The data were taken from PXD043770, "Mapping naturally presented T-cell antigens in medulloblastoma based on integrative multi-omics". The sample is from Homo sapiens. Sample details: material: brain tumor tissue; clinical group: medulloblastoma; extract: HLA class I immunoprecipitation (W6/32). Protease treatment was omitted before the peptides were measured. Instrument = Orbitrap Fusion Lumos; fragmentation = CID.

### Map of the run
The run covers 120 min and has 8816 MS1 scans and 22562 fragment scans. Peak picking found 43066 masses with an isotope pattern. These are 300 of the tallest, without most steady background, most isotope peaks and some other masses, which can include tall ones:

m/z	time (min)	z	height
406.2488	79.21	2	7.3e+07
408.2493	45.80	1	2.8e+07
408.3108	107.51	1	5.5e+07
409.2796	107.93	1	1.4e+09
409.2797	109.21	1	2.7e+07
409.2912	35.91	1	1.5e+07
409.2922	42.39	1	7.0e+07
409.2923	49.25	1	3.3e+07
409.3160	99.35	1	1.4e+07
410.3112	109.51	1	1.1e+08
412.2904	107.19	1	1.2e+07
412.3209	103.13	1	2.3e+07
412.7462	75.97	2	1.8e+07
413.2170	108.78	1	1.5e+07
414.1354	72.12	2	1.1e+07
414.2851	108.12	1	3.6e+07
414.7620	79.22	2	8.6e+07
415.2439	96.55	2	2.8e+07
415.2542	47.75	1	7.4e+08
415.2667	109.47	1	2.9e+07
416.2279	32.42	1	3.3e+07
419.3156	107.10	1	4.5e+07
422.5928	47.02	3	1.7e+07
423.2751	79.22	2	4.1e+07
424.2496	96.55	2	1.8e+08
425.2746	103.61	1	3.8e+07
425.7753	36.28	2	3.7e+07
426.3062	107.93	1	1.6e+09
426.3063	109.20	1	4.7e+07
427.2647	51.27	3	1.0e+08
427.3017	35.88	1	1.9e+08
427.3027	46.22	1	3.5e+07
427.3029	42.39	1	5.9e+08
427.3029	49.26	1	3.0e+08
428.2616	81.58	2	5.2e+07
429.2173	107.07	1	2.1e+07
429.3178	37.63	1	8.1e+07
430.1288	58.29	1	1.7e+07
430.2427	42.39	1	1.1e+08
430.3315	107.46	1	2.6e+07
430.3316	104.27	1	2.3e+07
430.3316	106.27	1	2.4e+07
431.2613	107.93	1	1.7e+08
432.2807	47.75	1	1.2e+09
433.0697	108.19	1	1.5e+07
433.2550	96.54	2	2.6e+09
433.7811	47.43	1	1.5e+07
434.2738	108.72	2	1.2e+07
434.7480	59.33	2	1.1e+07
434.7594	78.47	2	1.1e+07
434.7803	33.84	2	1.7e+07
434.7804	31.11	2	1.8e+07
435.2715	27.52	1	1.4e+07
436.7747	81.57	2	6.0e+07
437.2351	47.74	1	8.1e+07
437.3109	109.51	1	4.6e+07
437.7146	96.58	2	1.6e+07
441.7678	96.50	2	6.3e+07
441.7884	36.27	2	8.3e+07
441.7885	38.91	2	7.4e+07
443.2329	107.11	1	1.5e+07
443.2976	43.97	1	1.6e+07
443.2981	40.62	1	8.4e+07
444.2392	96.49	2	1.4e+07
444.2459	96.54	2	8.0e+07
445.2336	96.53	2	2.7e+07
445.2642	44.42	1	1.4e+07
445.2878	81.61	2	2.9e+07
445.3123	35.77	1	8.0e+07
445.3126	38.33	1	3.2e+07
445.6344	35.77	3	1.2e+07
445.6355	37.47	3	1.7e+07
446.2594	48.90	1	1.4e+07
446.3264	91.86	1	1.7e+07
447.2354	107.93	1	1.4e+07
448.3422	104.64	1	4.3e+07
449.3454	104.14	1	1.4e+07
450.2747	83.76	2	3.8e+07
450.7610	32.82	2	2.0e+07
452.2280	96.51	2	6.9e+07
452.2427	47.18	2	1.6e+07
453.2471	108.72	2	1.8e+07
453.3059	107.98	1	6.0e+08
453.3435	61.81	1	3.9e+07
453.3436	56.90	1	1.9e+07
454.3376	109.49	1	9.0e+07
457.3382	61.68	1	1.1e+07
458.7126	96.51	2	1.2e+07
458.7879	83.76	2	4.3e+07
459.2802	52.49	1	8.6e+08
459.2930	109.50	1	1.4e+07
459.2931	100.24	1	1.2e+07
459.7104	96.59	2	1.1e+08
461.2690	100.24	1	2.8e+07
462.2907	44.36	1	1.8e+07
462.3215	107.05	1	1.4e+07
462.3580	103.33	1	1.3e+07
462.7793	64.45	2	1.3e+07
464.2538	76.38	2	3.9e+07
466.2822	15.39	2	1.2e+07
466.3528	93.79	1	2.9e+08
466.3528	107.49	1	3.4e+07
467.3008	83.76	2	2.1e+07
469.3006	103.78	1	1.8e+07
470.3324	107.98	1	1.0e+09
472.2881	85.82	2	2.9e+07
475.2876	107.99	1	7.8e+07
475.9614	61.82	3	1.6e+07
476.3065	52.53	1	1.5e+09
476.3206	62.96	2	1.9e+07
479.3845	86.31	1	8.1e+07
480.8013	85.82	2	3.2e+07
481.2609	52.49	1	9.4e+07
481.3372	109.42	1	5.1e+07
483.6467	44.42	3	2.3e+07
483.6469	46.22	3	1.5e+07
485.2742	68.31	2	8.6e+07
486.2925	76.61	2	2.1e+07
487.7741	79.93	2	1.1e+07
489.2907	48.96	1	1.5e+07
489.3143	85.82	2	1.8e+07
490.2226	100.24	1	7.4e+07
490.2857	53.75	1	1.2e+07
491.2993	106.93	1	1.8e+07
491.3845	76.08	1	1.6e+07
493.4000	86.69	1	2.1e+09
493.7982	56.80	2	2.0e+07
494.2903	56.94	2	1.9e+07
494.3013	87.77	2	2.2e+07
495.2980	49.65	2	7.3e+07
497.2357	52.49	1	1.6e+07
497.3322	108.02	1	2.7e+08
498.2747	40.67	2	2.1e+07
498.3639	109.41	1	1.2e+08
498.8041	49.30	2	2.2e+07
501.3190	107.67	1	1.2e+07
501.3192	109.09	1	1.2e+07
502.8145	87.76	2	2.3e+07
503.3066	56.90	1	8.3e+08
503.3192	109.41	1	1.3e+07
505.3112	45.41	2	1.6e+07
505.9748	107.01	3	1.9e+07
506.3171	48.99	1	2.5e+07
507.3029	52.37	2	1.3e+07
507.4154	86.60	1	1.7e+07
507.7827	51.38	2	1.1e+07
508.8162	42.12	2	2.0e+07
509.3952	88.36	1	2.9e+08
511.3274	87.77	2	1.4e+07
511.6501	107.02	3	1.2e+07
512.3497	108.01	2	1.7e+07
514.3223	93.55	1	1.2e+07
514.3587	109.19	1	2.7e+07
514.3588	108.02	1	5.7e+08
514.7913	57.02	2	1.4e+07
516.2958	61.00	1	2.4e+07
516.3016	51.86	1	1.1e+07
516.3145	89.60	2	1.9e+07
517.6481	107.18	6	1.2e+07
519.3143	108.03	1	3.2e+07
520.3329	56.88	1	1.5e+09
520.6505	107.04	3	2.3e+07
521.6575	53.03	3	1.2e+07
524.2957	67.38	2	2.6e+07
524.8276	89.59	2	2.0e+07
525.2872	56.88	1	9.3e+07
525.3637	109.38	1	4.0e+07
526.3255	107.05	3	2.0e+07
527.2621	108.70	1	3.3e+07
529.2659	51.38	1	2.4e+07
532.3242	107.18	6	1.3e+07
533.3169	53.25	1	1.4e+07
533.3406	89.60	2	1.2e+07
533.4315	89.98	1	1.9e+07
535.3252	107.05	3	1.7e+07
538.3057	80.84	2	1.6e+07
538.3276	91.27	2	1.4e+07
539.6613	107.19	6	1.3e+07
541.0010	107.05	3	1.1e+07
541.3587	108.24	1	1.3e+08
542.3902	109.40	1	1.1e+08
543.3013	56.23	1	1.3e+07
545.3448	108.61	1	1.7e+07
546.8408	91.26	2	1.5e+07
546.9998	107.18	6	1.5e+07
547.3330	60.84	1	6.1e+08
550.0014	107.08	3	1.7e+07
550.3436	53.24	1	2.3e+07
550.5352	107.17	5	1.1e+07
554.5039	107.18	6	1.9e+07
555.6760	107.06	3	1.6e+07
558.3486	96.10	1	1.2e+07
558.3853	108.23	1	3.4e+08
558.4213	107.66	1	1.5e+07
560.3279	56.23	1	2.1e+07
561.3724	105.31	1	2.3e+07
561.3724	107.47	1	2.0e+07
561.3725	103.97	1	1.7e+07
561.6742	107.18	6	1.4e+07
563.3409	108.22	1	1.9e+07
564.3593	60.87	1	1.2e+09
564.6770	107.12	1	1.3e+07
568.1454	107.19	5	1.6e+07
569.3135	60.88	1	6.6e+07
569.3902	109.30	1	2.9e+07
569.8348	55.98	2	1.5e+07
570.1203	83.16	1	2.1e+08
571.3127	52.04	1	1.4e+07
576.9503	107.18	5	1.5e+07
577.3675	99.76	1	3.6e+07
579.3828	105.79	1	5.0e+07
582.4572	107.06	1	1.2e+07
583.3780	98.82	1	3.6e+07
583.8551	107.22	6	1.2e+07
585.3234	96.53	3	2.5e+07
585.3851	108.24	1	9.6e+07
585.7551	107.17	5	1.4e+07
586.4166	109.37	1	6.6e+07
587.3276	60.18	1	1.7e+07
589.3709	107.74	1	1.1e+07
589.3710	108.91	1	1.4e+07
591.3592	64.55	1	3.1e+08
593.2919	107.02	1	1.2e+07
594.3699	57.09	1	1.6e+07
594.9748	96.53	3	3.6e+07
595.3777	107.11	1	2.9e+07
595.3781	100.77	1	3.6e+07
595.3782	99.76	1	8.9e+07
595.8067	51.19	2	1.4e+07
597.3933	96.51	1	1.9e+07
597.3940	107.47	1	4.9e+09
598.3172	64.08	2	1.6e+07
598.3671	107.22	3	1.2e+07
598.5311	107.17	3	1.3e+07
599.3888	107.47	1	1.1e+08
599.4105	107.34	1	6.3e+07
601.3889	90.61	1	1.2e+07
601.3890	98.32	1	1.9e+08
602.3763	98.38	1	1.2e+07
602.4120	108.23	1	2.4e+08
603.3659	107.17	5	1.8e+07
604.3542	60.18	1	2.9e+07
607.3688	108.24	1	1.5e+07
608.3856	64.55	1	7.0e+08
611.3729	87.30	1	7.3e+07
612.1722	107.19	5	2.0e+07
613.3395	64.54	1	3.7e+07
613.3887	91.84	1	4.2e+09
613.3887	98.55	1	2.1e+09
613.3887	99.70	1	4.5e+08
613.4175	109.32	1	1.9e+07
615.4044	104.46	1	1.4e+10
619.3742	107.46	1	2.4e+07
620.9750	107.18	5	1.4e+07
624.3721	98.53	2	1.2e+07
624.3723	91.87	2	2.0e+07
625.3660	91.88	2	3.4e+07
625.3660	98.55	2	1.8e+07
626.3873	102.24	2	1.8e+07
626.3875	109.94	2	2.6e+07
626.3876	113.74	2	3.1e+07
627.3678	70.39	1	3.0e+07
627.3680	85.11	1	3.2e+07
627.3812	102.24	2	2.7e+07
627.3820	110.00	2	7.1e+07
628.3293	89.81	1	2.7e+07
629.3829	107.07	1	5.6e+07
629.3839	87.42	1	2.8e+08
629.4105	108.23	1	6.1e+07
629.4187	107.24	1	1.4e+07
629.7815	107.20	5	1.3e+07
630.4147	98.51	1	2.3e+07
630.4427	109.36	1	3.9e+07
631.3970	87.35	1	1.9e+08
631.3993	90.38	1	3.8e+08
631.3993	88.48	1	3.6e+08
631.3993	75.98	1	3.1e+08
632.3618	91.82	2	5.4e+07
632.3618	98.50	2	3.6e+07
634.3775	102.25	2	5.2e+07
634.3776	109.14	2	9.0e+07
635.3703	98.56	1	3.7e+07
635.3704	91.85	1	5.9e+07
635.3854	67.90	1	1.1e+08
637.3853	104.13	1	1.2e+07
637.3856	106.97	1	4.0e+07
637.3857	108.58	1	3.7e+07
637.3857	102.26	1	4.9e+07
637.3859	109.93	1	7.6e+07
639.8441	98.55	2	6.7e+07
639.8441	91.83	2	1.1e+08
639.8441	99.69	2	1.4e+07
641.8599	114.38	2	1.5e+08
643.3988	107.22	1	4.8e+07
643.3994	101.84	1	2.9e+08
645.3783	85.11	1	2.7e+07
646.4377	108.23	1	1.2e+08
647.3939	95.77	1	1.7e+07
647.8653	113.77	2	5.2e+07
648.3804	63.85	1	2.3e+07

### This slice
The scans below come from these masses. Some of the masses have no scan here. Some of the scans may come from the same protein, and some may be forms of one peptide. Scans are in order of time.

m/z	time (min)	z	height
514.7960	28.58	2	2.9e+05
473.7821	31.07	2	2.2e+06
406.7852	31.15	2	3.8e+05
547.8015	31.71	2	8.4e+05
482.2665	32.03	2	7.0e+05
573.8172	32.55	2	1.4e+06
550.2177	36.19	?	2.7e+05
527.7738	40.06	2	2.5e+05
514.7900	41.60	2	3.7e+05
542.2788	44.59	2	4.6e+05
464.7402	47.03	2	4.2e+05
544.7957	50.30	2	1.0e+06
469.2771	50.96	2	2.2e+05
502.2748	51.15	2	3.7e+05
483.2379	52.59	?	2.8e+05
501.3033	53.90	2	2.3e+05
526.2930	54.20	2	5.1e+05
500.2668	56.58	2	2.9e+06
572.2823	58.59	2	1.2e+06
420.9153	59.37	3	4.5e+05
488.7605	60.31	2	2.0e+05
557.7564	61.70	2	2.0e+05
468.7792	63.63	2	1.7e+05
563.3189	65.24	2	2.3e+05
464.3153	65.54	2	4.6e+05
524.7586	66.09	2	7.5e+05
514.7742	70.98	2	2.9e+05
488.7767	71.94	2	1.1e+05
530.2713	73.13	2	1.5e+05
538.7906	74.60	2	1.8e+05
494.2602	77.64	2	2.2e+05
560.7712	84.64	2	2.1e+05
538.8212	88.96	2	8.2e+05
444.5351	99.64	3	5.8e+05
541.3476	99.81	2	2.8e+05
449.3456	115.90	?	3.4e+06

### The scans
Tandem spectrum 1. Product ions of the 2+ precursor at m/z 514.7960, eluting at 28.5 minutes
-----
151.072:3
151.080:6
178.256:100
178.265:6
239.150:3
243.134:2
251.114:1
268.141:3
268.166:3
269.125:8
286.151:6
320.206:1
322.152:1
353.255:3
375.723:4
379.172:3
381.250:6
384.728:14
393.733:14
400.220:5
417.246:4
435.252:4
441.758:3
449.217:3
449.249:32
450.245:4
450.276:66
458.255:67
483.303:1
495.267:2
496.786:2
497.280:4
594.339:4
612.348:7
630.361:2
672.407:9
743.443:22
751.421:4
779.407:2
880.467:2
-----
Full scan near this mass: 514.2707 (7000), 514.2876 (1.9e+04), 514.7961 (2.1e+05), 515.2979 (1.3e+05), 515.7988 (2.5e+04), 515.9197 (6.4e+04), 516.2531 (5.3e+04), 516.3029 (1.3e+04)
Putative peptide: ERAGVVREL, very high, 99%
Source protein: RNA polymerase II subunit A C-terminal domain phosphatase (CTDP1, Q9Y5B0)
Fragment ions: 450.276 [y8^2]; 449.249 [b8^2]; 743.443 [y7]; 384.728 [b7^2]; 672.407 [y6]; 269.125 [b2-NH3]; 612.348 [b6]; 286.151 [b2]; 400.220 [y3-NH3]; 751.421 [b7-NH3]; 417.246 [y3]; 375.723 [b7-H2O^2]; 594.339 [b6-H2O]; 441.758 [y8-NH3^2]; 268.141 [b2-H2O]; 243.134 [y2-H2O]; 880.467 [b8-NH3]; 495.267 [b5-H2O]

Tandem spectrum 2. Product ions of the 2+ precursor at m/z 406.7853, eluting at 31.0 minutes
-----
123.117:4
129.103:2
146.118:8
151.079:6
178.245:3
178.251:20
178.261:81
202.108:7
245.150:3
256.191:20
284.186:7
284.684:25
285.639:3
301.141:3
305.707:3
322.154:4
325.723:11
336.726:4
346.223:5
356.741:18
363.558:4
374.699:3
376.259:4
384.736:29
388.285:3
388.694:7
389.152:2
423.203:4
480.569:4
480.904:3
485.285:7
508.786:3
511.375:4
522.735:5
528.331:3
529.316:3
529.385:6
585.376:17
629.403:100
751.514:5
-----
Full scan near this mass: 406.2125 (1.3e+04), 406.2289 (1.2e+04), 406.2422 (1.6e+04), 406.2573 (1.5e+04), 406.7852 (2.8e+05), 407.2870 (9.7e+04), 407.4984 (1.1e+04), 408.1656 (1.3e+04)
Putative peptide: unassigned

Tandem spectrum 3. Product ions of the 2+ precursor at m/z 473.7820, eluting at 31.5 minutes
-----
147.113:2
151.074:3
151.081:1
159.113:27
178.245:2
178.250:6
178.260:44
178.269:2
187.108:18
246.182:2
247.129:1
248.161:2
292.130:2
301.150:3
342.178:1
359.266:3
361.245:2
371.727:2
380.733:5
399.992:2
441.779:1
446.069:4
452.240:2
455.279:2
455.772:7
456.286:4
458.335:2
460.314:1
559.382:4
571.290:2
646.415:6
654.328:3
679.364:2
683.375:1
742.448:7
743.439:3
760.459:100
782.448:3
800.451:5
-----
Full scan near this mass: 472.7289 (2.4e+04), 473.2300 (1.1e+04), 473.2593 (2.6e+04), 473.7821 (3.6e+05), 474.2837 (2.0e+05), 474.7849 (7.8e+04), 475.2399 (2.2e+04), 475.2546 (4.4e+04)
Putative peptide: SVNSTVLVK, very high, 99%
Source protein: Junctional adhesion molecule-like (JAML, Q86YT9)
Fragment ions: 760.459 [y7]; 159.113 [a2]; 187.108 [b2]; 742.448 [y7-H2O]; 646.415 [y6]; 380.733 [y7^2]; 800.451 [b8]; 559.382 [y5]; 782.448 [b8-H2O]; 301.150 [b3]; 743.439 [y7-NH3]; 359.266 [y3]; 147.113 [y1]; 246.182 [y2]; 371.727 [y7-H2O^2]; 458.335 [y4]; 683.375 [b7-H2O]

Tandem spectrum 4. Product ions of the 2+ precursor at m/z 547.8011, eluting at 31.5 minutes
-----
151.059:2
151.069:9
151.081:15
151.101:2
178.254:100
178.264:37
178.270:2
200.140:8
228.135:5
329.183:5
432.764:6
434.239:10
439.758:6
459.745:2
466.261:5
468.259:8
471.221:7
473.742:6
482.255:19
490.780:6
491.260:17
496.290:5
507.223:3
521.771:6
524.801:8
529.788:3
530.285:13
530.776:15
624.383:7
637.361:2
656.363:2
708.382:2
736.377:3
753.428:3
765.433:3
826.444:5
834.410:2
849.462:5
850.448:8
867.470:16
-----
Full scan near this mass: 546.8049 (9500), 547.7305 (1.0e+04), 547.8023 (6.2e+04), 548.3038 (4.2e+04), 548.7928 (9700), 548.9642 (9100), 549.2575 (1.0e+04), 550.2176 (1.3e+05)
Putative peptide: NLNEKINHL, very high, 99%
Source protein: Double-strand-break repair protein rad21 homolog (RAD21, O60216)
Fragment ions: 482.255 [b8^2]; 867.470 [y7]; 434.239 [y7^2]; 850.448 [y7-NH3]; 200.140 [a2]; 471.221 [b4]; 624.383 [y5]; 473.742 [b8-NH3^2]; 490.780 [y8^2]; 228.135 [b2]; 496.290 [y4]; 826.444 [b7]; 849.462 [y7-H2O]; 753.428 [y6]

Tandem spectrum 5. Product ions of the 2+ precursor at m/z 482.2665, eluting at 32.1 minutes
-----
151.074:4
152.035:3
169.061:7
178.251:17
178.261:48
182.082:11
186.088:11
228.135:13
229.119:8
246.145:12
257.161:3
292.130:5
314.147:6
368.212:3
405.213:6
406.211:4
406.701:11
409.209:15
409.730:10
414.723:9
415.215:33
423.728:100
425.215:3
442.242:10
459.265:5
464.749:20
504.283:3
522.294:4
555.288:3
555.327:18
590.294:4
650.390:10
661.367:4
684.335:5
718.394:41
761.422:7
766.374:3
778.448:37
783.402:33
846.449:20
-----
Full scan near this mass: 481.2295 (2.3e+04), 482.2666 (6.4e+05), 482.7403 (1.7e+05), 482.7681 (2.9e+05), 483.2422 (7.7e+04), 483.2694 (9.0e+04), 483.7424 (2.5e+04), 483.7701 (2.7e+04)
Putative peptide: GQQKLYQV, very high, 99%
Source protein: Enhancer of filamentation 1 (NEDD9, Q14511)
Fragment ions: 423.728 [b7^2]; 718.394 [b6]; 778.448 [y6]; 415.215 [b7-NH3^2]; 846.449 [b7]; 555.327 [b5]; 409.209 [y3]; 228.135 [y2-H2O]; 246.145 [y2]; 186.088 [b2]; 442.242 [b4]; 650.390 [y5]; 414.723 [b7-H2O^2]; 229.119 [y2-NH3]; 169.061 [b2-NH3]; 761.422 [y6-NH3]; 314.147 [b3]; 405.213 [internal-LYQ]; 292.130 [internal-YQ]; 522.294 [y4]; 257.161 [internal-QK]; 425.215 [b4-NH3]; 504.283 [y4-H2O]

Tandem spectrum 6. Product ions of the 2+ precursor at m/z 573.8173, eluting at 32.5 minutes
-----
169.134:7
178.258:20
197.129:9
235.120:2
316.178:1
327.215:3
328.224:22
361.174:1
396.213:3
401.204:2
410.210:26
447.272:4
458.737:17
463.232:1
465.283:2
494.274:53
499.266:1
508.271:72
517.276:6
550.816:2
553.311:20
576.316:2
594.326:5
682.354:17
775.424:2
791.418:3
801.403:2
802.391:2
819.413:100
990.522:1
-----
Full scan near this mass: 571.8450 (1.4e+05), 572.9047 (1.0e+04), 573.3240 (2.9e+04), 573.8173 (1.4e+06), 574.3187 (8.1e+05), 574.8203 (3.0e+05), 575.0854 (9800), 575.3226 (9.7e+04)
Putative peptide: RVAPEEHPVL, very high, 99%
Source protein: Actin, cytoplasmic 1 (ACTB, P60709) (or a close relative)
Fragment ions: 819.413 [b7]; 508.271 [b9^2]; 410.210 [b7^2]; 328.224 [y3]; 553.311 [b5]; 458.737 [b8^2]; 682.354 [b6]; 197.129 [internal-PV]; 169.134 [internal-PV-CO]; 594.326 [y5]; 447.272 [y4-H2O]; 791.418 [a7]; 327.215 [b3]; 465.283 [y4]; 802.391 [b7-NH3]; 576.316 [y5-H2O]; 401.204 [b7-H2O^2]; 235.120 [internal-HP]; 801.403 [b7-H2O]; 463.232 [internal-EHPV]; 499.266 [b9-H2O^2]; 990.522 [y9]

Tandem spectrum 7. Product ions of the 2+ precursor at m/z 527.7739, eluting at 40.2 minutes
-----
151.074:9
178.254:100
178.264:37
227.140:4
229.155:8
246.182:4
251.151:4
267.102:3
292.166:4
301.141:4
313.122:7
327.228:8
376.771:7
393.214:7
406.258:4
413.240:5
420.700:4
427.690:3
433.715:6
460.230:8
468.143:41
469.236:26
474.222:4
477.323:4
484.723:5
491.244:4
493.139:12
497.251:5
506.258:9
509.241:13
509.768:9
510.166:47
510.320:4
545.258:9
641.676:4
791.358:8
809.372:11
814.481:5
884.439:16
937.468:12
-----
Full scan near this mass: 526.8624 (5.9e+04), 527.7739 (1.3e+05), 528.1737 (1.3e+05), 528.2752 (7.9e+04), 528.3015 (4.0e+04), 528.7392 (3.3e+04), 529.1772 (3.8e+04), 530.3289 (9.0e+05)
Putative peptide: GLSDTATYKV, very high, 99%
Source protein: Protein AF1q (MLLT11, Q13015)
Fragment ions: 469.236 [b9^2]; 884.439 [y8]; 937.468 [b9]; 809.372 [b8]; 545.258 [b6]; 460.230 [b9-H2O^2]; 791.358 [b8-H2O]; 229.155 [y2-NH3]; 393.214 [internal-TYK]; 433.715 [y8-H2O^2]; 246.182 [y2]; 474.222 [b5]

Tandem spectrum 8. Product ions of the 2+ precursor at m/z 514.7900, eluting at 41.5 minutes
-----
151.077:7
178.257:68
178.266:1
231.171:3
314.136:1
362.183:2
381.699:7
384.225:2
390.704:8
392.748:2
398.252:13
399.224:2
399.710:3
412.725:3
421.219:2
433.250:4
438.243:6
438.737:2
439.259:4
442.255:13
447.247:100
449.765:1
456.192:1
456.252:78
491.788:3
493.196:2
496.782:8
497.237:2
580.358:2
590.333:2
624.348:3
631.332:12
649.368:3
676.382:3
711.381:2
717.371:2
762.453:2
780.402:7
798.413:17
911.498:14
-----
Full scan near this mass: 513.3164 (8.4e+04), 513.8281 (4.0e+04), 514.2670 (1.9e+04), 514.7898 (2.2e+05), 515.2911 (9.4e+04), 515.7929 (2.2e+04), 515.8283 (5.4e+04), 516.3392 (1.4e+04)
Putative peptide: RQLPESSLV, very high, 99%
Source protein: CCAAT/enhancer-binding protein alpha (CEBPA, P49715)
Fragment ions: 447.247 [b8-H2O^2]; 456.252 [b8^2]; 798.413 [b7]; 911.498 [b8]; 398.252 [b3]; 631.332 [y6]; 390.704 [b7-H2O^2]; 780.402 [b7-H2O]; 399.710 [b7^2]; 624.348 [b5]; 231.171 [y2]; 711.381 [b6]; 314.136 [internal-PES]

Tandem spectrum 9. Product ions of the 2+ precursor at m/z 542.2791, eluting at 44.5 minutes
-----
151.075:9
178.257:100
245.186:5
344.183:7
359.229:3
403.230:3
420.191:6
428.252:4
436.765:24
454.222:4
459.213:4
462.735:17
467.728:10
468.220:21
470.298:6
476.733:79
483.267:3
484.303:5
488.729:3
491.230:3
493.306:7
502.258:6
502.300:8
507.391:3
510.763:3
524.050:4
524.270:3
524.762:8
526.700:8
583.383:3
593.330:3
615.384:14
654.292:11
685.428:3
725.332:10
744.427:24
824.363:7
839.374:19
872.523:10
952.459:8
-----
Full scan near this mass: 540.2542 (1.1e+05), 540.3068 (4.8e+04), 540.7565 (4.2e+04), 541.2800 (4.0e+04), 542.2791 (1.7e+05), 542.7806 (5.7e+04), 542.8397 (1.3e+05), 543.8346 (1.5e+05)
Putative peptide: KM[Oxidation]SQYANLL, very high, 99%
Source protein: Protein transport protein Sec31A (SEC31A, O94979)
Fragment ions: 476.733 [b8^2]; 468.220 [b8-NH3^2]; 839.374 [b7]; 654.292 [b5]; 725.332 [b6]; 467.728 [b8-H2O^2]; 952.459 [b8]; 420.191 [b7^2]; 245.186 [y2]; 491.230 [b4]; 359.229 [y3]; 593.330 [y5]
Likely also present: VLKEIVERV [z=2] - 403.230 [y3]; 470.298 [b4]; 502.300 [y4]; 583.383 [b5]; 615.384 [y5]; 744.427 [y6]; 872.523 [y7]

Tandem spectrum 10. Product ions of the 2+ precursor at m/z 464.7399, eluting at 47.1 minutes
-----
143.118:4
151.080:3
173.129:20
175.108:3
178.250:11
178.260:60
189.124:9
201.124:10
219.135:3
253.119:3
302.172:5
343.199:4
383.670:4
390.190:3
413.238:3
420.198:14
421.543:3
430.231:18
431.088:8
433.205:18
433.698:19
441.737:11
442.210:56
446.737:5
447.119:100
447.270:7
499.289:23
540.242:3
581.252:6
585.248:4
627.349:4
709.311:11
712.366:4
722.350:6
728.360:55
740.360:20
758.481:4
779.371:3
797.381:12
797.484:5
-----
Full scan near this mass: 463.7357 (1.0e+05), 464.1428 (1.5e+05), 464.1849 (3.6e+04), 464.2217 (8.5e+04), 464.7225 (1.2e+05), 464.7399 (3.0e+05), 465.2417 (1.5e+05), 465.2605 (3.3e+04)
Putative peptide: SLSDHSLGI, high, 90%; else ISDSHISAV, very low, 5%
The fragments do not clearly separate these candidates.
Source protein: DNA-binding protein inhibitor ID-2 (ID2, Q02363)
Fragment ions (best match): 728.360 [y7]; 173.129 [a2]; 740.360 [b7]; 797.381 [b8]; 201.124 [b2]; 189.124 [y2]; 722.350 [b7-H2O]; 712.366 [a7]; 779.371 [b8-H2O]; 390.190 [b8-H2O^2]; 540.242 [b5]

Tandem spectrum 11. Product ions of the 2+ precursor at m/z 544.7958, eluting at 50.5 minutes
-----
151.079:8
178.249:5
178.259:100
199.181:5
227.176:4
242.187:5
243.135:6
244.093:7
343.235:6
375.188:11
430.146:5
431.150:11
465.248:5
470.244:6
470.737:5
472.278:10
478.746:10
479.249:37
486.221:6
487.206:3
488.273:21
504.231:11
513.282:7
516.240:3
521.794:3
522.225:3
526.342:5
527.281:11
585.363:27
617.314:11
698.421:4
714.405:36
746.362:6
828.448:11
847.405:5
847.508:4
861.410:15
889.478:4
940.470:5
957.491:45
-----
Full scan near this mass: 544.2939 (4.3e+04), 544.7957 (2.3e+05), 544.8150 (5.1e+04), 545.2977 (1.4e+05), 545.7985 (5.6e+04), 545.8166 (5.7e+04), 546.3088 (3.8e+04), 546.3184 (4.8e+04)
Putative peptide: KLTELENEL, very high, 99%
Source protein: Afadin (AFDN, P55196)
Fragment ions: 957.491 [b8]; 479.249 [b8^2]; 714.405 [b6]; 585.363 [b5]; 828.448 [b7]; 375.188 [y3]; 617.314 [y5]; 504.231 [y4]; 472.278 [b4]; 244.093 [internal-EN]; 243.135 [y2-H2O]; 470.244 [b8-H2O^2]; 343.235 [b3]; 486.221 [y4-H2O]; 746.362 [y6]; 470.737 [b8-NH3^2]; 940.470 [b8-NH3]; 242.187 [b2]; 847.405 [y7]; 487.206 [y4-NH3]

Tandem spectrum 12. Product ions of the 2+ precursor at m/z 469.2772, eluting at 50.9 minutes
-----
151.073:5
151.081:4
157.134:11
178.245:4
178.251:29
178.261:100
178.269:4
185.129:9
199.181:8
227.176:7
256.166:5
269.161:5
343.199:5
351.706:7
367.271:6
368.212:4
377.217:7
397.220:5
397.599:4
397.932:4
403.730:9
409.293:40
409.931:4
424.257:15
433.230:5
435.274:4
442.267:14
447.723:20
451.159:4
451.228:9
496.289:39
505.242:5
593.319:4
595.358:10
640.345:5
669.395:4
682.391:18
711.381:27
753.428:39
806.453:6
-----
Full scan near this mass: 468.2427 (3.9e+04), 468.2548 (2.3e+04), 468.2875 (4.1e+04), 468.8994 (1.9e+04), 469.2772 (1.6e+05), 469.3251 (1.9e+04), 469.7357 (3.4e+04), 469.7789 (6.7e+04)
Putative peptide: ALASVVQHL, very high, 99%
Source protein: Ubiquitin carboxyl-terminal hydrolase 35 (USP35, Q9P2H5)
Fragment ions: 496.289 [y4]; 753.428 [y7]; 682.391 [y6]; 424.257 [b5-H2O]; 442.267 [b5]; 157.134 [a2]; 595.358 [y5]; 185.129 [b2]; 403.730 [b8^2]; 377.217 [y7^2]; 806.453 [b8]; 397.220 [y3]; 269.161 [y2]; 343.199 [b4]; 256.166 [b3]; 368.212 [y7-H2O^2]; 669.395 [b7]

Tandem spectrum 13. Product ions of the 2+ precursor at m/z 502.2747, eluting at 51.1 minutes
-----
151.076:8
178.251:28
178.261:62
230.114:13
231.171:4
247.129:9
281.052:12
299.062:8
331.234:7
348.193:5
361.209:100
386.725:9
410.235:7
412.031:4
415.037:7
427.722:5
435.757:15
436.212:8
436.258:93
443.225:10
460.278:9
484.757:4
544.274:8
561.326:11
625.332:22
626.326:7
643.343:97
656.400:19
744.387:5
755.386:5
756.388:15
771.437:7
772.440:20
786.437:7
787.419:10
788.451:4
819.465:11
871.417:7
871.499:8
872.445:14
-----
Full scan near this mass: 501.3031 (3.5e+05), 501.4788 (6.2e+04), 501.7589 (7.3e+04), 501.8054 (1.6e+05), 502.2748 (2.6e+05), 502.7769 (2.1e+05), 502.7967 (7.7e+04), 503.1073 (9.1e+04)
Putative peptide: SLNQTVTQL, moderate, 80%; else GSVAQTVTQL, very low, 10%; else QSGGTLVTQL, very low, 5%
The fragments do not clearly separate these candidates.
Source protein: Kinectin (KTN1, Q86UP2), if the peptide is right
Fragment ions (best match): 361.209 [y3]; 643.343 [b6]; 625.332 [b6-H2O]; 872.445 [b8]; 230.114 [internal-QT]; 561.326 [y5]; 443.225 [b4]; 460.278 [y4]; 544.274 [b5]; 744.387 [b7]

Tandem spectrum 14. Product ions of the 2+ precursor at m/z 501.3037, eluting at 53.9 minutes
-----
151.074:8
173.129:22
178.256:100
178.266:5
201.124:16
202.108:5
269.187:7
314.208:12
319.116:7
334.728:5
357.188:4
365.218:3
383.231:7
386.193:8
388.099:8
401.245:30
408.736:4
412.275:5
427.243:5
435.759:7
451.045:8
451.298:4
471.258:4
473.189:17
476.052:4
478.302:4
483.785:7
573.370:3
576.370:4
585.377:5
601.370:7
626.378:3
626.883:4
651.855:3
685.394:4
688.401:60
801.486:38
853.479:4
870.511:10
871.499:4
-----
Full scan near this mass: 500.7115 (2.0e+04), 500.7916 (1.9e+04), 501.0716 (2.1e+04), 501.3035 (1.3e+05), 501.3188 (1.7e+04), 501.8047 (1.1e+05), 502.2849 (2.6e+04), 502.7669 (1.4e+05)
Putative peptide: SLISINNKL, very high, 98%
Source protein: Serine/threonine-protein kinase mTOR (MTOR, P42345)
Fragment ions: 688.401 [y6]; 801.486 [y7]; 401.245 [b4]; 173.129 [a2]; 201.124 [b2]; 314.208 [b3]; 870.511 [b8]; 383.231 [b4-H2O]; 601.370 [y5]; 435.759 [b8^2]; 427.243 [b8-NH3^2]; 357.188 [internal-NNK]; 471.258 [y4-NH3]; 853.479 [b8-NH3]

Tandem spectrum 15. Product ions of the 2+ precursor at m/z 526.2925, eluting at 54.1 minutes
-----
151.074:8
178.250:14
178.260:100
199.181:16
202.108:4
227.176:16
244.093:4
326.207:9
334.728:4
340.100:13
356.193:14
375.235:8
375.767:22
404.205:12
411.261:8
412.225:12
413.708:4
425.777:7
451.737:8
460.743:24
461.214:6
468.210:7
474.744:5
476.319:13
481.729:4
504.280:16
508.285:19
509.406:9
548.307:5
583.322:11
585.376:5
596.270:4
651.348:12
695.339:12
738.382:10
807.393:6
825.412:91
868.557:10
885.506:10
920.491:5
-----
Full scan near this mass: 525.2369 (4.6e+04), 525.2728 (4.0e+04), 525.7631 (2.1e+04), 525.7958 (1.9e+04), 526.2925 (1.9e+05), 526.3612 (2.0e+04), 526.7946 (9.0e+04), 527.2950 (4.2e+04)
Putative peptide: ILSSFESRL, very high, 99%
Source protein: Exocyst complex component 7 (EXOC7, Q9UPT5)
Fragment ions: 825.412 [y7]; 460.743 [b8^2]; 227.176 [b2]; 199.181 [a2]; 504.280 [y4]; 404.205 [y7-H2O^2]; 651.348 [y5]; 738.382 [y6]; 451.737 [b8-H2O^2]; 375.235 [y3]; 807.393 [y7-H2O]; 920.491 [b8]; 548.307 [b5]

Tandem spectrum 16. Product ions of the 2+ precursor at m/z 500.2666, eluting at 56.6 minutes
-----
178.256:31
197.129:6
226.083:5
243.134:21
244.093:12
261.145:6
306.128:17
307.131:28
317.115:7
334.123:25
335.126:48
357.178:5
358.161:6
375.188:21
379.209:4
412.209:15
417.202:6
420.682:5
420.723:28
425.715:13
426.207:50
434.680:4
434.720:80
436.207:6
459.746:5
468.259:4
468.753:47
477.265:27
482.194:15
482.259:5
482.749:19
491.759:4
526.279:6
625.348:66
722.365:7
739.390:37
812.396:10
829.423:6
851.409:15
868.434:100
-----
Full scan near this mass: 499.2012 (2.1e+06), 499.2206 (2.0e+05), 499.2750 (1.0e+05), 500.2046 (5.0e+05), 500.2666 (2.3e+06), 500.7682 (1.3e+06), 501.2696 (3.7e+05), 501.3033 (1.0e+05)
Putative peptide: GLAHFVNEI, very high, 99%
Source protein: Zinc finger MYM-type protein 2 (ZMYM2, Q9UBW7)
Fragment ions: 868.434 [b8]; 434.720 [b8^2]; 625.348 [b6]; 426.207 [b8-NH3^2]; 739.390 [b7]; 243.134 [y2-H2O]; 375.188 [y3]; 851.409 [b8-NH3]; 425.715 [b8-H2O^2]; 244.093 [internal-NE]; 812.396 [y7-NH3]; 722.365 [b7-NH3]; 358.161 [y3-NH3]; 526.279 [b5]; 829.423 [y7]; 261.145 [y2]; 226.083 [internal-NE-H2O]; 357.178 [y3-H2O]; 491.759 [parent-NH3^2]; 379.209 [b4]

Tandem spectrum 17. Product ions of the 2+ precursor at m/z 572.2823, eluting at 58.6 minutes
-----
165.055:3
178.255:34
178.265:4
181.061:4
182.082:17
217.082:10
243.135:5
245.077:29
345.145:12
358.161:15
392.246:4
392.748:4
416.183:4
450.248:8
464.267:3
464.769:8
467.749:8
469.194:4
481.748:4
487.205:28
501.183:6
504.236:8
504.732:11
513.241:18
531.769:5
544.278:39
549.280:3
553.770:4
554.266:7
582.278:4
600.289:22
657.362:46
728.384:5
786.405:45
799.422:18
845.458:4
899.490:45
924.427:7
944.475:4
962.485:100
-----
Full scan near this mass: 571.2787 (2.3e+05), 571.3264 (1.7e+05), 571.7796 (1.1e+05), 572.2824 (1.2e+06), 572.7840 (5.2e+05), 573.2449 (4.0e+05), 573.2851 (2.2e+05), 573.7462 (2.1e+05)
Putative peptide: DELEIKAYY, very high, 99%
Source protein: Integrator complex subunit 11 (INTS11, Q5TA45)
Fragment ions: 962.485 [b8]; 657.362 [y5]; 786.405 [y6]; 899.490 [y7]; 544.278 [y4]; 245.077 [b2]; 487.205 [b4]; 600.289 [b5]; 799.422 [b7]; 182.082 [y1]; 358.161 [b3]; 345.145 [y2]; 217.082 [a2]; 450.248 [y7^2]; 243.135 [internal-EL]; 728.384 [b6]; 416.183 [y3]; 469.194 [b4-H2O]; 582.278 [b5-H2O]; 944.475 [b8-H2O]; 481.748 [b8^2]

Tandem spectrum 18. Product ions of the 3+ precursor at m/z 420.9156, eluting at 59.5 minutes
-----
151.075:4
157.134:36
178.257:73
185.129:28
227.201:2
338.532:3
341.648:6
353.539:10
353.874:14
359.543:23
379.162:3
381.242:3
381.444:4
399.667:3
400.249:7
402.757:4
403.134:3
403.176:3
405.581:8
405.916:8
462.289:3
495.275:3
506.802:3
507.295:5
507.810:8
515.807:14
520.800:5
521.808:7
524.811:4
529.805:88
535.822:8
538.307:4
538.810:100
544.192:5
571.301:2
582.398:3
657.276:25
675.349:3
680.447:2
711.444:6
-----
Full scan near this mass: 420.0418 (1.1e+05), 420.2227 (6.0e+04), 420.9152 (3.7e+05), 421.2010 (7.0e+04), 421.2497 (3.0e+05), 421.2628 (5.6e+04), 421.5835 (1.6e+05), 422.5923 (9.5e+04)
Putative peptide: no confident match

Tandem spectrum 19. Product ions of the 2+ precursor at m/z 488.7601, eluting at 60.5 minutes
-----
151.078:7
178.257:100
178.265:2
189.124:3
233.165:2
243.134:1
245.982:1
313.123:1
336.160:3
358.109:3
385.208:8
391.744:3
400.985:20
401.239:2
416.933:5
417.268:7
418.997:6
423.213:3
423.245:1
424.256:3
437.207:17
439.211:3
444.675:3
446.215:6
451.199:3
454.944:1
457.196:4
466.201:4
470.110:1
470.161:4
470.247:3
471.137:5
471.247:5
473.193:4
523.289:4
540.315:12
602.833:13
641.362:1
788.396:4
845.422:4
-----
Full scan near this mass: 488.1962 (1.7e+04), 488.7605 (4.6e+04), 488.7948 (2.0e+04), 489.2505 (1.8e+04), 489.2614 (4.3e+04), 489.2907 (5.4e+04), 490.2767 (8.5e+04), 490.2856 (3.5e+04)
Putative peptide: QLANITM[Oxidation]GL, very high, 99%
Source protein: WD repeat-containing protein 7 (WDR7, Q9Y4E6)
Fragment ions: 437.207 [y4]; 540.315 [b5]; 788.396 [b7]; 523.289 [b5-NH3]; 845.422 [b8]; 336.160 [y3]; 189.124 [y2]; 641.362 [b6]

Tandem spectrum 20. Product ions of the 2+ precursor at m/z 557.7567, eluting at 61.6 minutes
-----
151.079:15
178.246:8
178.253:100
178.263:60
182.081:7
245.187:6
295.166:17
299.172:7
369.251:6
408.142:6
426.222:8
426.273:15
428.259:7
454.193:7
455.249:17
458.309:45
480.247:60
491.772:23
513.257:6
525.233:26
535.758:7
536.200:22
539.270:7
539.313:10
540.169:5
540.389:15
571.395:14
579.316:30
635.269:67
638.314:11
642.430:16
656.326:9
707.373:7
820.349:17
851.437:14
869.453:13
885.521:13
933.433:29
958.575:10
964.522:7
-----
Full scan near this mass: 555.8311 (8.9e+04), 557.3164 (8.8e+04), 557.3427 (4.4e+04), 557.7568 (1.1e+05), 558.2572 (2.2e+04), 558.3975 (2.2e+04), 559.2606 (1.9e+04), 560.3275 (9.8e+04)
Putative peptide: DEYQVGQLY, very high, 99%
Source protein: Phosphatidylinositol transfer protein alpha isoform (PITPNA, Q00169)
Fragment ions: 635.269 [b5]; 480.247 [y4]; 579.316 [y5]; 933.433 [b8]; 536.200 [b4]; 820.349 [b7]; 295.166 [y2]; 182.081 [y1]; 299.172 [internal-GQL]; 707.373 [y6]; 408.142 [b3]
Likely also present: EVGGEALGRLL [z=2] - 245.187 [y2]; 458.309 [y4]; 571.395 [y5]; 642.430 [y6]; 656.326 [b7]; 869.453 [b9]; 885.521 [y9]

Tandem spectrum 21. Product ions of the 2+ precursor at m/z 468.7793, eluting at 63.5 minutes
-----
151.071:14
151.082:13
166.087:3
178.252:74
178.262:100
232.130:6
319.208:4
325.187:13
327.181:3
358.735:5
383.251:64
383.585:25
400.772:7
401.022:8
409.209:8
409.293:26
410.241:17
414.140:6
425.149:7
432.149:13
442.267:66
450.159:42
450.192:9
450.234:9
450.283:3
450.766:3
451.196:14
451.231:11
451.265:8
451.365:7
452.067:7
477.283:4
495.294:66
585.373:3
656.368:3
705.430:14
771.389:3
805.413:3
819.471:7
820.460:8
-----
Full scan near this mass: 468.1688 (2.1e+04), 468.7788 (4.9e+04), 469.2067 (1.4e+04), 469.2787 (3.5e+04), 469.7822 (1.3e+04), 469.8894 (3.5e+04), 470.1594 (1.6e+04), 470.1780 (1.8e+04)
Putative peptide: QVAPVPLNV, high, 90%
Source protein: Kinectin (KTN1, Q86UP2)
Fragment ions: 495.294 [b5]; 442.267 [y4]; 705.430 [b7]; 325.187 [internal-PLN]; 819.471 [b8]; 232.130 [y2]; 477.283 [b5-H2O]

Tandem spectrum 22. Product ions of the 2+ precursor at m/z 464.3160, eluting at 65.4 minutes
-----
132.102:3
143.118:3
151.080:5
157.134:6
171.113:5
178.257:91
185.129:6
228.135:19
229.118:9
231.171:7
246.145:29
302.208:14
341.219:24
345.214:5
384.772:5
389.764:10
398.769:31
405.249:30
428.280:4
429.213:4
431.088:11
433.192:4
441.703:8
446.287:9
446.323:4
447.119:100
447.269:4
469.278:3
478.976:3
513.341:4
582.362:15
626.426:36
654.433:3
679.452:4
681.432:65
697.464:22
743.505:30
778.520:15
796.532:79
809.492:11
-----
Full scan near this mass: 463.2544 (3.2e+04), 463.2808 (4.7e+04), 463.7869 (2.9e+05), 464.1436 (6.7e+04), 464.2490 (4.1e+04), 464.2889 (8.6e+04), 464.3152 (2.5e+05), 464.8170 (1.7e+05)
Putative peptide: ALSKIIAVL, very high, 99%
Source protein: Exocyst complex component 6 (EXOC6, Q8TAG9)
Fragment ions: 796.532 [b8]; 626.426 [b6]; 398.769 [b8^2]; 743.505 [y7]; 697.464 [b7]; 778.520 [b8-H2O]; 302.208 [y3]; 389.764 [b8-H2O^2]; 231.171 [y2]; 157.134 [a2]; 185.129 [b2]; 679.452 [b7-H2O]; 513.341 [b5]; 132.102 [y1]

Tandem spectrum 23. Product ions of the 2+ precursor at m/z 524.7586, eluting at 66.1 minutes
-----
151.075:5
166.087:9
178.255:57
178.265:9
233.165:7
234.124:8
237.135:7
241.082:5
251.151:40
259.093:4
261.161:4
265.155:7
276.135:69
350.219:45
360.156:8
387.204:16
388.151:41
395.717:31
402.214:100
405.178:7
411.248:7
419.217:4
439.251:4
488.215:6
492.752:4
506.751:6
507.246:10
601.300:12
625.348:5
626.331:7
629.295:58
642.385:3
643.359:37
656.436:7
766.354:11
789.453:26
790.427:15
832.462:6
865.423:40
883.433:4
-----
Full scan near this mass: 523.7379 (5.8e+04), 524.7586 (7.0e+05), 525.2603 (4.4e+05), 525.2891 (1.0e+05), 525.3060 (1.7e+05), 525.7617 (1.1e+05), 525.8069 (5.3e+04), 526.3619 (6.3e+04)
Putative peptide: EEFQIHVF, very high, 99%
Source protein: Rab GTPase-activating protein 1-like (RABGAP1L, Q5R372)
Fragment ions: 402.214 [y3]; 276.135 [internal-FQ]; 629.295 [b5-H2O]; 350.219 [internal-IHV]; 388.151 [b3-H2O]; 865.423 [b7-H2O]; 251.151 [internal-IH]; 643.359 [y5]; 395.717 [y6^2]; 387.204 [y6-NH3^2]; 790.427 [y6]; 766.354 [b6-H2O]; 166.087 [y1]; 237.135 [internal-HV]; 626.331 [y5-NH3]; 405.178 [internal-EFQ]; 265.155 [y2]; 241.082 [b2-H2O]; 259.093 [b2]; 883.433 [b7]

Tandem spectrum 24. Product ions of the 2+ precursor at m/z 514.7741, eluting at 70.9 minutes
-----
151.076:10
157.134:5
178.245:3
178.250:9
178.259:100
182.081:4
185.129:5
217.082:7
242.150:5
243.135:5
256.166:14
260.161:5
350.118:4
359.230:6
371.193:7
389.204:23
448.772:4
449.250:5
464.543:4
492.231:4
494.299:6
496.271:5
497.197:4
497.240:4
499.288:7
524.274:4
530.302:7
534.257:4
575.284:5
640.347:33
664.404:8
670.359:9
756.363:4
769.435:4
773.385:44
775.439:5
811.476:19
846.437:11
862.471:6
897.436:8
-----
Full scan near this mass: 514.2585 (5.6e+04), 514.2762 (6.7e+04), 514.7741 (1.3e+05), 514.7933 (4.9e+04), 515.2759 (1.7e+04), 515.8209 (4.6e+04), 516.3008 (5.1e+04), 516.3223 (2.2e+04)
Putative peptide: ALAPTWEQL, very high, 99%
Source protein: Thioredoxin domain-containing protein 5 (TXNDC5, Q8NBS9)
Fragment ions: 773.385 [y6]; 640.347 [b6]; 389.204 [y3]; 256.166 [b3]; 371.193 [y3-H2O]; 185.129 [b2]; 243.135 [y2-NH3]; 575.284 [y4]; 242.150 [y2-H2O]; 157.134 [a2]; 260.161 [y2]; 756.363 [y6-NH3]
Likely also present: SEFGLKISF [z=2] - 217.082 [b2]; 494.299 [y4]; 534.257 [b5]; 664.404 [y6]; 775.439 [b7]; 811.476 [y7]; 862.471 [b8]

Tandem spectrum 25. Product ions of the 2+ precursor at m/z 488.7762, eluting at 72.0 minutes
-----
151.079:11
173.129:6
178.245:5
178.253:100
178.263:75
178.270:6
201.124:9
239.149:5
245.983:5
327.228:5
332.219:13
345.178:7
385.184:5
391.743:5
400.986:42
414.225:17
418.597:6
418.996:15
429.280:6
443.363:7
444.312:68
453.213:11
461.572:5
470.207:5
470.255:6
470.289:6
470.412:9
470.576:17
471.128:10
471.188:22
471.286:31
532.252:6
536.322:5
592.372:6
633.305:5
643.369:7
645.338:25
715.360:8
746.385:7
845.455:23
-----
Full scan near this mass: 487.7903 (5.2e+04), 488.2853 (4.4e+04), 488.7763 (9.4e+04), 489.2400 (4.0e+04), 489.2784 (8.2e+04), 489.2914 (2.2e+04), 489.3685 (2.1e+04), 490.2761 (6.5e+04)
Putative peptide: AQGQFLTVI, high, 90%
Source protein: Serine-protein kinase ATM (ATM, Q13315)
Fragment ions: 645.338 [b6]; 845.455 [b8]; 332.219 [y3]; 746.385 [b7]; 592.372 [y5]; 532.252 [b5]; 385.184 [b4]

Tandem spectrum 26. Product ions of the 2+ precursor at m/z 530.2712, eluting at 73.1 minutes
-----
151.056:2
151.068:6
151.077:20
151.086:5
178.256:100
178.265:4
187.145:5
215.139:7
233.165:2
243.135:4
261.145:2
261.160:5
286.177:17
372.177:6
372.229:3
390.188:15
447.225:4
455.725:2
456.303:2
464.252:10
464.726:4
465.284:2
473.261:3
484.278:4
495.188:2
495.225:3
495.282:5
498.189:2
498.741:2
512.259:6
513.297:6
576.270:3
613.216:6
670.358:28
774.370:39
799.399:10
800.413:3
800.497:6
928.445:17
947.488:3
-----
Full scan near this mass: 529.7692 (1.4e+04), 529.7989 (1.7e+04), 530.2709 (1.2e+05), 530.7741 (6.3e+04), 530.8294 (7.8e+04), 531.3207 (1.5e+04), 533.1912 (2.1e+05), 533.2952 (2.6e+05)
Putative peptide: TLAPTWEEL, very high, 99%
Source protein: Thioredoxin domain-containing protein 5 (TXNDC5, Q8NBS9)
Fragment ions: 774.370 [y6]; 670.358 [b6]; 286.177 [b3]; 928.445 [b8]; 390.188 [y3]; 799.399 [b7]; 215.139 [b2]; 372.177 [y3-H2O]; 187.145 [a2]; 243.135 [y2-H2O]; 484.278 [b5]; 576.270 [y4]; 261.145 [y2]

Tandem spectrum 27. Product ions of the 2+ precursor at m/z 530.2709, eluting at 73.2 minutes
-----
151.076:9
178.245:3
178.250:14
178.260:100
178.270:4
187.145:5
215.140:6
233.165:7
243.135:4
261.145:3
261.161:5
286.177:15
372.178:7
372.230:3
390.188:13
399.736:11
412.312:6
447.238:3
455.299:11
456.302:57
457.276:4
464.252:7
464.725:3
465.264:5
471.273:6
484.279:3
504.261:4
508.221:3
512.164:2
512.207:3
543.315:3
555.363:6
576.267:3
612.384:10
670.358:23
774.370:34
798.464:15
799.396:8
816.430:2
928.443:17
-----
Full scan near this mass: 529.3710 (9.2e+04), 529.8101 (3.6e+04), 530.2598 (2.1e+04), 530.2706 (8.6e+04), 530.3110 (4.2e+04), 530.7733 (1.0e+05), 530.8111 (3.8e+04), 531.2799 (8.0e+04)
Same precursor as scan 26 and at about the same time. The peaks in common include scan 26's b5, b6, b7, b8, y2, y3, y4 and y6.
Putative peptide: TLAPTWEEL, very high, 99%
Source protein: Thioredoxin domain-containing protein 5 (TXNDC5, Q8NBS9)
Fragment ions: 774.370 [y6]; 670.358 [b6]; 928.443 [b8]; 286.177 [b3]; 390.188 [y3]; 799.396 [b7]; 372.178 [y3-H2O]; 215.140 [b2]; 187.145 [a2]; 243.135 [y2-H2O]; 261.145 [y2]; 576.267 [y4]; 484.279 [b5]

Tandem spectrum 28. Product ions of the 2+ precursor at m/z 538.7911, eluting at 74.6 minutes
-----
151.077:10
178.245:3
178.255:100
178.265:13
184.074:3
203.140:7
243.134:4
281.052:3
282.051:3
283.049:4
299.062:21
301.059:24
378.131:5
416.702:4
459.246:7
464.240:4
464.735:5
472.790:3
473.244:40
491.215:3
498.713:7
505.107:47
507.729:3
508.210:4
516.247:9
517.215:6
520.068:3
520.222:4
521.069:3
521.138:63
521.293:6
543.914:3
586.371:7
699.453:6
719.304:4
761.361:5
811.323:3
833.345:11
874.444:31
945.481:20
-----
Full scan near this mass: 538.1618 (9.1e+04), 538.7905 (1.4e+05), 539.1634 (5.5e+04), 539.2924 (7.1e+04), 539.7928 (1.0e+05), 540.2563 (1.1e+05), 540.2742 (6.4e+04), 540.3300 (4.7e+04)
Putative peptide: DDFLNRIAL, very high, 99%
Source protein: Cyclin-H (CCNH, P51946)
Fragment ions: 473.244 [b8^2]; 874.444 [b7]; 945.481 [b8]; 203.140 [y2]; 586.371 [y5]; 699.453 [y6]; 761.361 [b6]; 378.131 [b3]; 464.735 [b8-NH3^2]; 464.240 [b8-H2O^2]; 491.215 [b4]

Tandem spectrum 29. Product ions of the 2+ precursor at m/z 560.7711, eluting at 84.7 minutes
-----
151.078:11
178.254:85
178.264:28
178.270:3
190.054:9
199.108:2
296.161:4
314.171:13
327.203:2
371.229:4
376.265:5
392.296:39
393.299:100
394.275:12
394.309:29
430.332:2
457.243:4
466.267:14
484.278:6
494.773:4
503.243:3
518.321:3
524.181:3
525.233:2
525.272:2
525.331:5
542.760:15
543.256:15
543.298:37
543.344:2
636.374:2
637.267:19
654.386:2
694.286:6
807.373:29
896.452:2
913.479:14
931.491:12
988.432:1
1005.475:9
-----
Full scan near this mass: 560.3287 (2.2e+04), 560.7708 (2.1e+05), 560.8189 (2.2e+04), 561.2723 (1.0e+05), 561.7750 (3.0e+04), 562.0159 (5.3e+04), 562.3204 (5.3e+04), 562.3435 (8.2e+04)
Putative peptide: [Acetyl]-M[Oxidation]YNGIGLPTP, very high, 99%
Source protein: Serine/arginine repetitive matrix protein 2 (SRRM2, Q9UQ35)
Fragment ions: 807.373 [b7]; 637.267 [b5]; 913.479 [y9-H2O]; 466.267 [y5-H2O]; 314.171 [y3]; 931.491 [y9]; 190.054 [b1]; 1005.475 [b9]; 484.278 [y5]; 694.286 [b6]; 296.161 [y3-H2O]; 524.181 [b4]; 199.108 [y2-H2O]; 636.374 [y7-H2O]; 654.386 [y7]

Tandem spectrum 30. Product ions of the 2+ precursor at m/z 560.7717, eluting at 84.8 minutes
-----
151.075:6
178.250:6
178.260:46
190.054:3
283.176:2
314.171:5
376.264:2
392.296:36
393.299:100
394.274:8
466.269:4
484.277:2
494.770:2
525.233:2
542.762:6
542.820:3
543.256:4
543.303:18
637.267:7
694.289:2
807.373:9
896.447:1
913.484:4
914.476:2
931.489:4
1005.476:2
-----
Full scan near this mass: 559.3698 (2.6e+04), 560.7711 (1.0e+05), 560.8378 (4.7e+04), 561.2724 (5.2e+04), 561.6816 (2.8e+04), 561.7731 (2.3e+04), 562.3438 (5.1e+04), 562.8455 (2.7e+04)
Same precursor as scan 29 and at about the same time. Shared peaks include scan 29's b1, b5, b6, b7, b9, y3, y5 and y9.
Putative peptide: [Acetyl]-M[Oxidation]YNGIGLPTP, very high, 99%
Source protein: Serine/arginine repetitive matrix protein 2 (SRRM2, Q9UQ35)
Fragment ions: 807.373 [b7]; 637.267 [b5]; 314.171 [y3]; 931.489 [y9]; 913.484 [y9-H2O]; 466.269 [y5-H2O]; 190.054 [b1]; 694.289 [b6]; 1005.476 [b9]; 484.277 [y5]

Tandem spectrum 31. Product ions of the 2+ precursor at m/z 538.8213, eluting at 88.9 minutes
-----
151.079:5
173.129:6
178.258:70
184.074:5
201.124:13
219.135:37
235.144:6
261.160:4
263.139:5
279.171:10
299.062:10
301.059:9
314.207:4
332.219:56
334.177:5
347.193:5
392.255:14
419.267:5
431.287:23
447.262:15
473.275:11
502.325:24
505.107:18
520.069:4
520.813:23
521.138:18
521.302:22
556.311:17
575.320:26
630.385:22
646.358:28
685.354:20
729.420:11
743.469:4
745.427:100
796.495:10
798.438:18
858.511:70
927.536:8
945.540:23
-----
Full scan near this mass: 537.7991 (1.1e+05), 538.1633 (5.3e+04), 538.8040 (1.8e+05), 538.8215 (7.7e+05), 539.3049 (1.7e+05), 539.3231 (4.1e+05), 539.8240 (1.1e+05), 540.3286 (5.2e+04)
Putative peptide: YVAIQAVLSL, very high, 99%
Source protein: Actin, cytoplasmic 1 (ACTB, P60709) (or a close relative)
Fragment ions: 745.427 [b7]; 858.511 [b8]; 332.219 [y3]; 219.135 [y2]; 646.358 [b6]; 575.320 [b5]; 502.325 [y5]; 431.287 [y4]; 945.540 [b9]; 630.385 [y6]; 447.262 [b4]; 201.124 [y2-H2O]; 796.495 [y8-H2O]; 927.536 [b9-H2O]; 235.144 [a2]; 419.267 [a4]; 263.139 [b2]; 334.177 [b3]; 314.207 [y3-H2O]; 743.469 [y7]

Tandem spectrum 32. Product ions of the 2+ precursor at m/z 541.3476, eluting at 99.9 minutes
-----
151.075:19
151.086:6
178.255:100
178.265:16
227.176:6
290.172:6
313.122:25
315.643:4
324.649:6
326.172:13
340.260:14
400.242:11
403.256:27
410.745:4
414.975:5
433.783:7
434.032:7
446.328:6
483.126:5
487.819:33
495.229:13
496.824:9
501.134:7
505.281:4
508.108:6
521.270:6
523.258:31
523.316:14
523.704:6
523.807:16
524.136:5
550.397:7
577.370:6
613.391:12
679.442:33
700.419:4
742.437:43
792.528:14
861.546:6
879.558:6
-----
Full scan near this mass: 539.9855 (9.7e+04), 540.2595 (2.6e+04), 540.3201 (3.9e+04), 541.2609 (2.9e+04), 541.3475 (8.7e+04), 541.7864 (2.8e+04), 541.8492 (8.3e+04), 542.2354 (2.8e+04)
Putative peptide: LLLPLELSLA, very high, 99%
Source protein: Draxin (DRAXIN, Q8NBI3)
Fragment ions: 742.437 [y7]; 679.442 [b6]; 403.256 [y4]; 792.528 [b7]; 340.260 [b3]; 550.397 [b5]; 290.172 [y3]; 879.558 [b8]; 861.546 [b8-H2O]; 227.176 [b2]

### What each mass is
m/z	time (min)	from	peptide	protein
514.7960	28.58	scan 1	ERAGVVREL	CTDP1
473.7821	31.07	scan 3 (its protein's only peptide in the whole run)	SVNSTVLVK	JAML (rests on one peptide)
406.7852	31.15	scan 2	unknown	-
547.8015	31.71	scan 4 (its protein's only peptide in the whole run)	NLNEKINHL	RAD21 (rests on one peptide)
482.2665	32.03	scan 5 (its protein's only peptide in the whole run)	GQQKLYQV	NEDD9 (rests on one peptide)
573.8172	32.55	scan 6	RVAPEEHPVL	ACTB (or a close relative)
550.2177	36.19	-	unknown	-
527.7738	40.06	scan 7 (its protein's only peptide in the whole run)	GLSDTATYKV	MLLT11 (rests on one peptide)
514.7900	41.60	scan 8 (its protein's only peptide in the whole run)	RQLPESSLV	CEBPA (rests on one peptide)
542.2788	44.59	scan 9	KM[Oxidation]SQYANLL	SEC31A
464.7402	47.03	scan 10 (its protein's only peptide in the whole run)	SLSDHSLGI	ID2 (rests on one peptide)
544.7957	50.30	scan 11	KLTELENEL	AFDN
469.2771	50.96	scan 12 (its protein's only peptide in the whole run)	ALASVVQHL	USP35 (rests on one peptide)
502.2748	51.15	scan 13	SLNQTVTQL (uncertain)	KTN1, if the peptide is right
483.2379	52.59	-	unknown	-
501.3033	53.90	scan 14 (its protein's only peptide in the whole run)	SLISINNKL	MTOR (rests on one peptide)
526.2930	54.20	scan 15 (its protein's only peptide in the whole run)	ILSSFESRL	EXOC7 (rests on one peptide)
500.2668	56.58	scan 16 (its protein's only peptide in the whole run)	GLAHFVNEI	ZMYM2 (rests on one peptide)
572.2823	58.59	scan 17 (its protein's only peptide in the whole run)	DELEIKAYY	INTS11 (rests on one peptide)
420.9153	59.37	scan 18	unknown	-
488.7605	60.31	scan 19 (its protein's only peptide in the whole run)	QLANITM[Oxidation]GL	WDR7 (rests on one peptide)
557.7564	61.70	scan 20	DEYQVGQLY	PITPNA
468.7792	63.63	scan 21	QVAPVPLNV	KTN1
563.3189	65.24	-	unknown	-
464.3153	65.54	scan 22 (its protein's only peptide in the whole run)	ALSKIIAVL	EXOC6 (rests on one peptide)
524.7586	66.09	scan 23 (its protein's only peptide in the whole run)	EEFQIHVF	RABGAP1L (rests on one peptide)
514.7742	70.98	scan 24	ALAPTWEQL	TXNDC5
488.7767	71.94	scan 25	AQGQFLTVI	ATM
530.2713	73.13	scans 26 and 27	TLAPTWEEL	TXNDC5
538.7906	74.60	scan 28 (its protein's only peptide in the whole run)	DDFLNRIAL	CCNH (rests on one peptide)
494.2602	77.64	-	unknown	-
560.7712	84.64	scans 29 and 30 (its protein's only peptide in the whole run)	[Acetyl]-M[Oxidation]YNGIGLPTP	SRRM2 (rests on one peptide)
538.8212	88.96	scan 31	YVAIQAVLSL	ACTB (or a close relative)
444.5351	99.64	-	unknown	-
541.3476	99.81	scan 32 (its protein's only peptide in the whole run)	LLLPLELSLA	DRAXIN (rests on one peptide)
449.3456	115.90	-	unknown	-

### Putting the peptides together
- Scans 6 and 31: 2 peptides of Actin, cytoplasmic 1 (ACTB, P60709). These scans cover residues 95-104 and 133-142 of its 375 residues. Each could also come from a close relative.
- Scans 24, 26 and 27: 2 peptides of Thioredoxin domain-containing protein 5 (TXNDC5, Q8NBS9). These scans cover residues 222-230 and 355-363 of its 432 residues.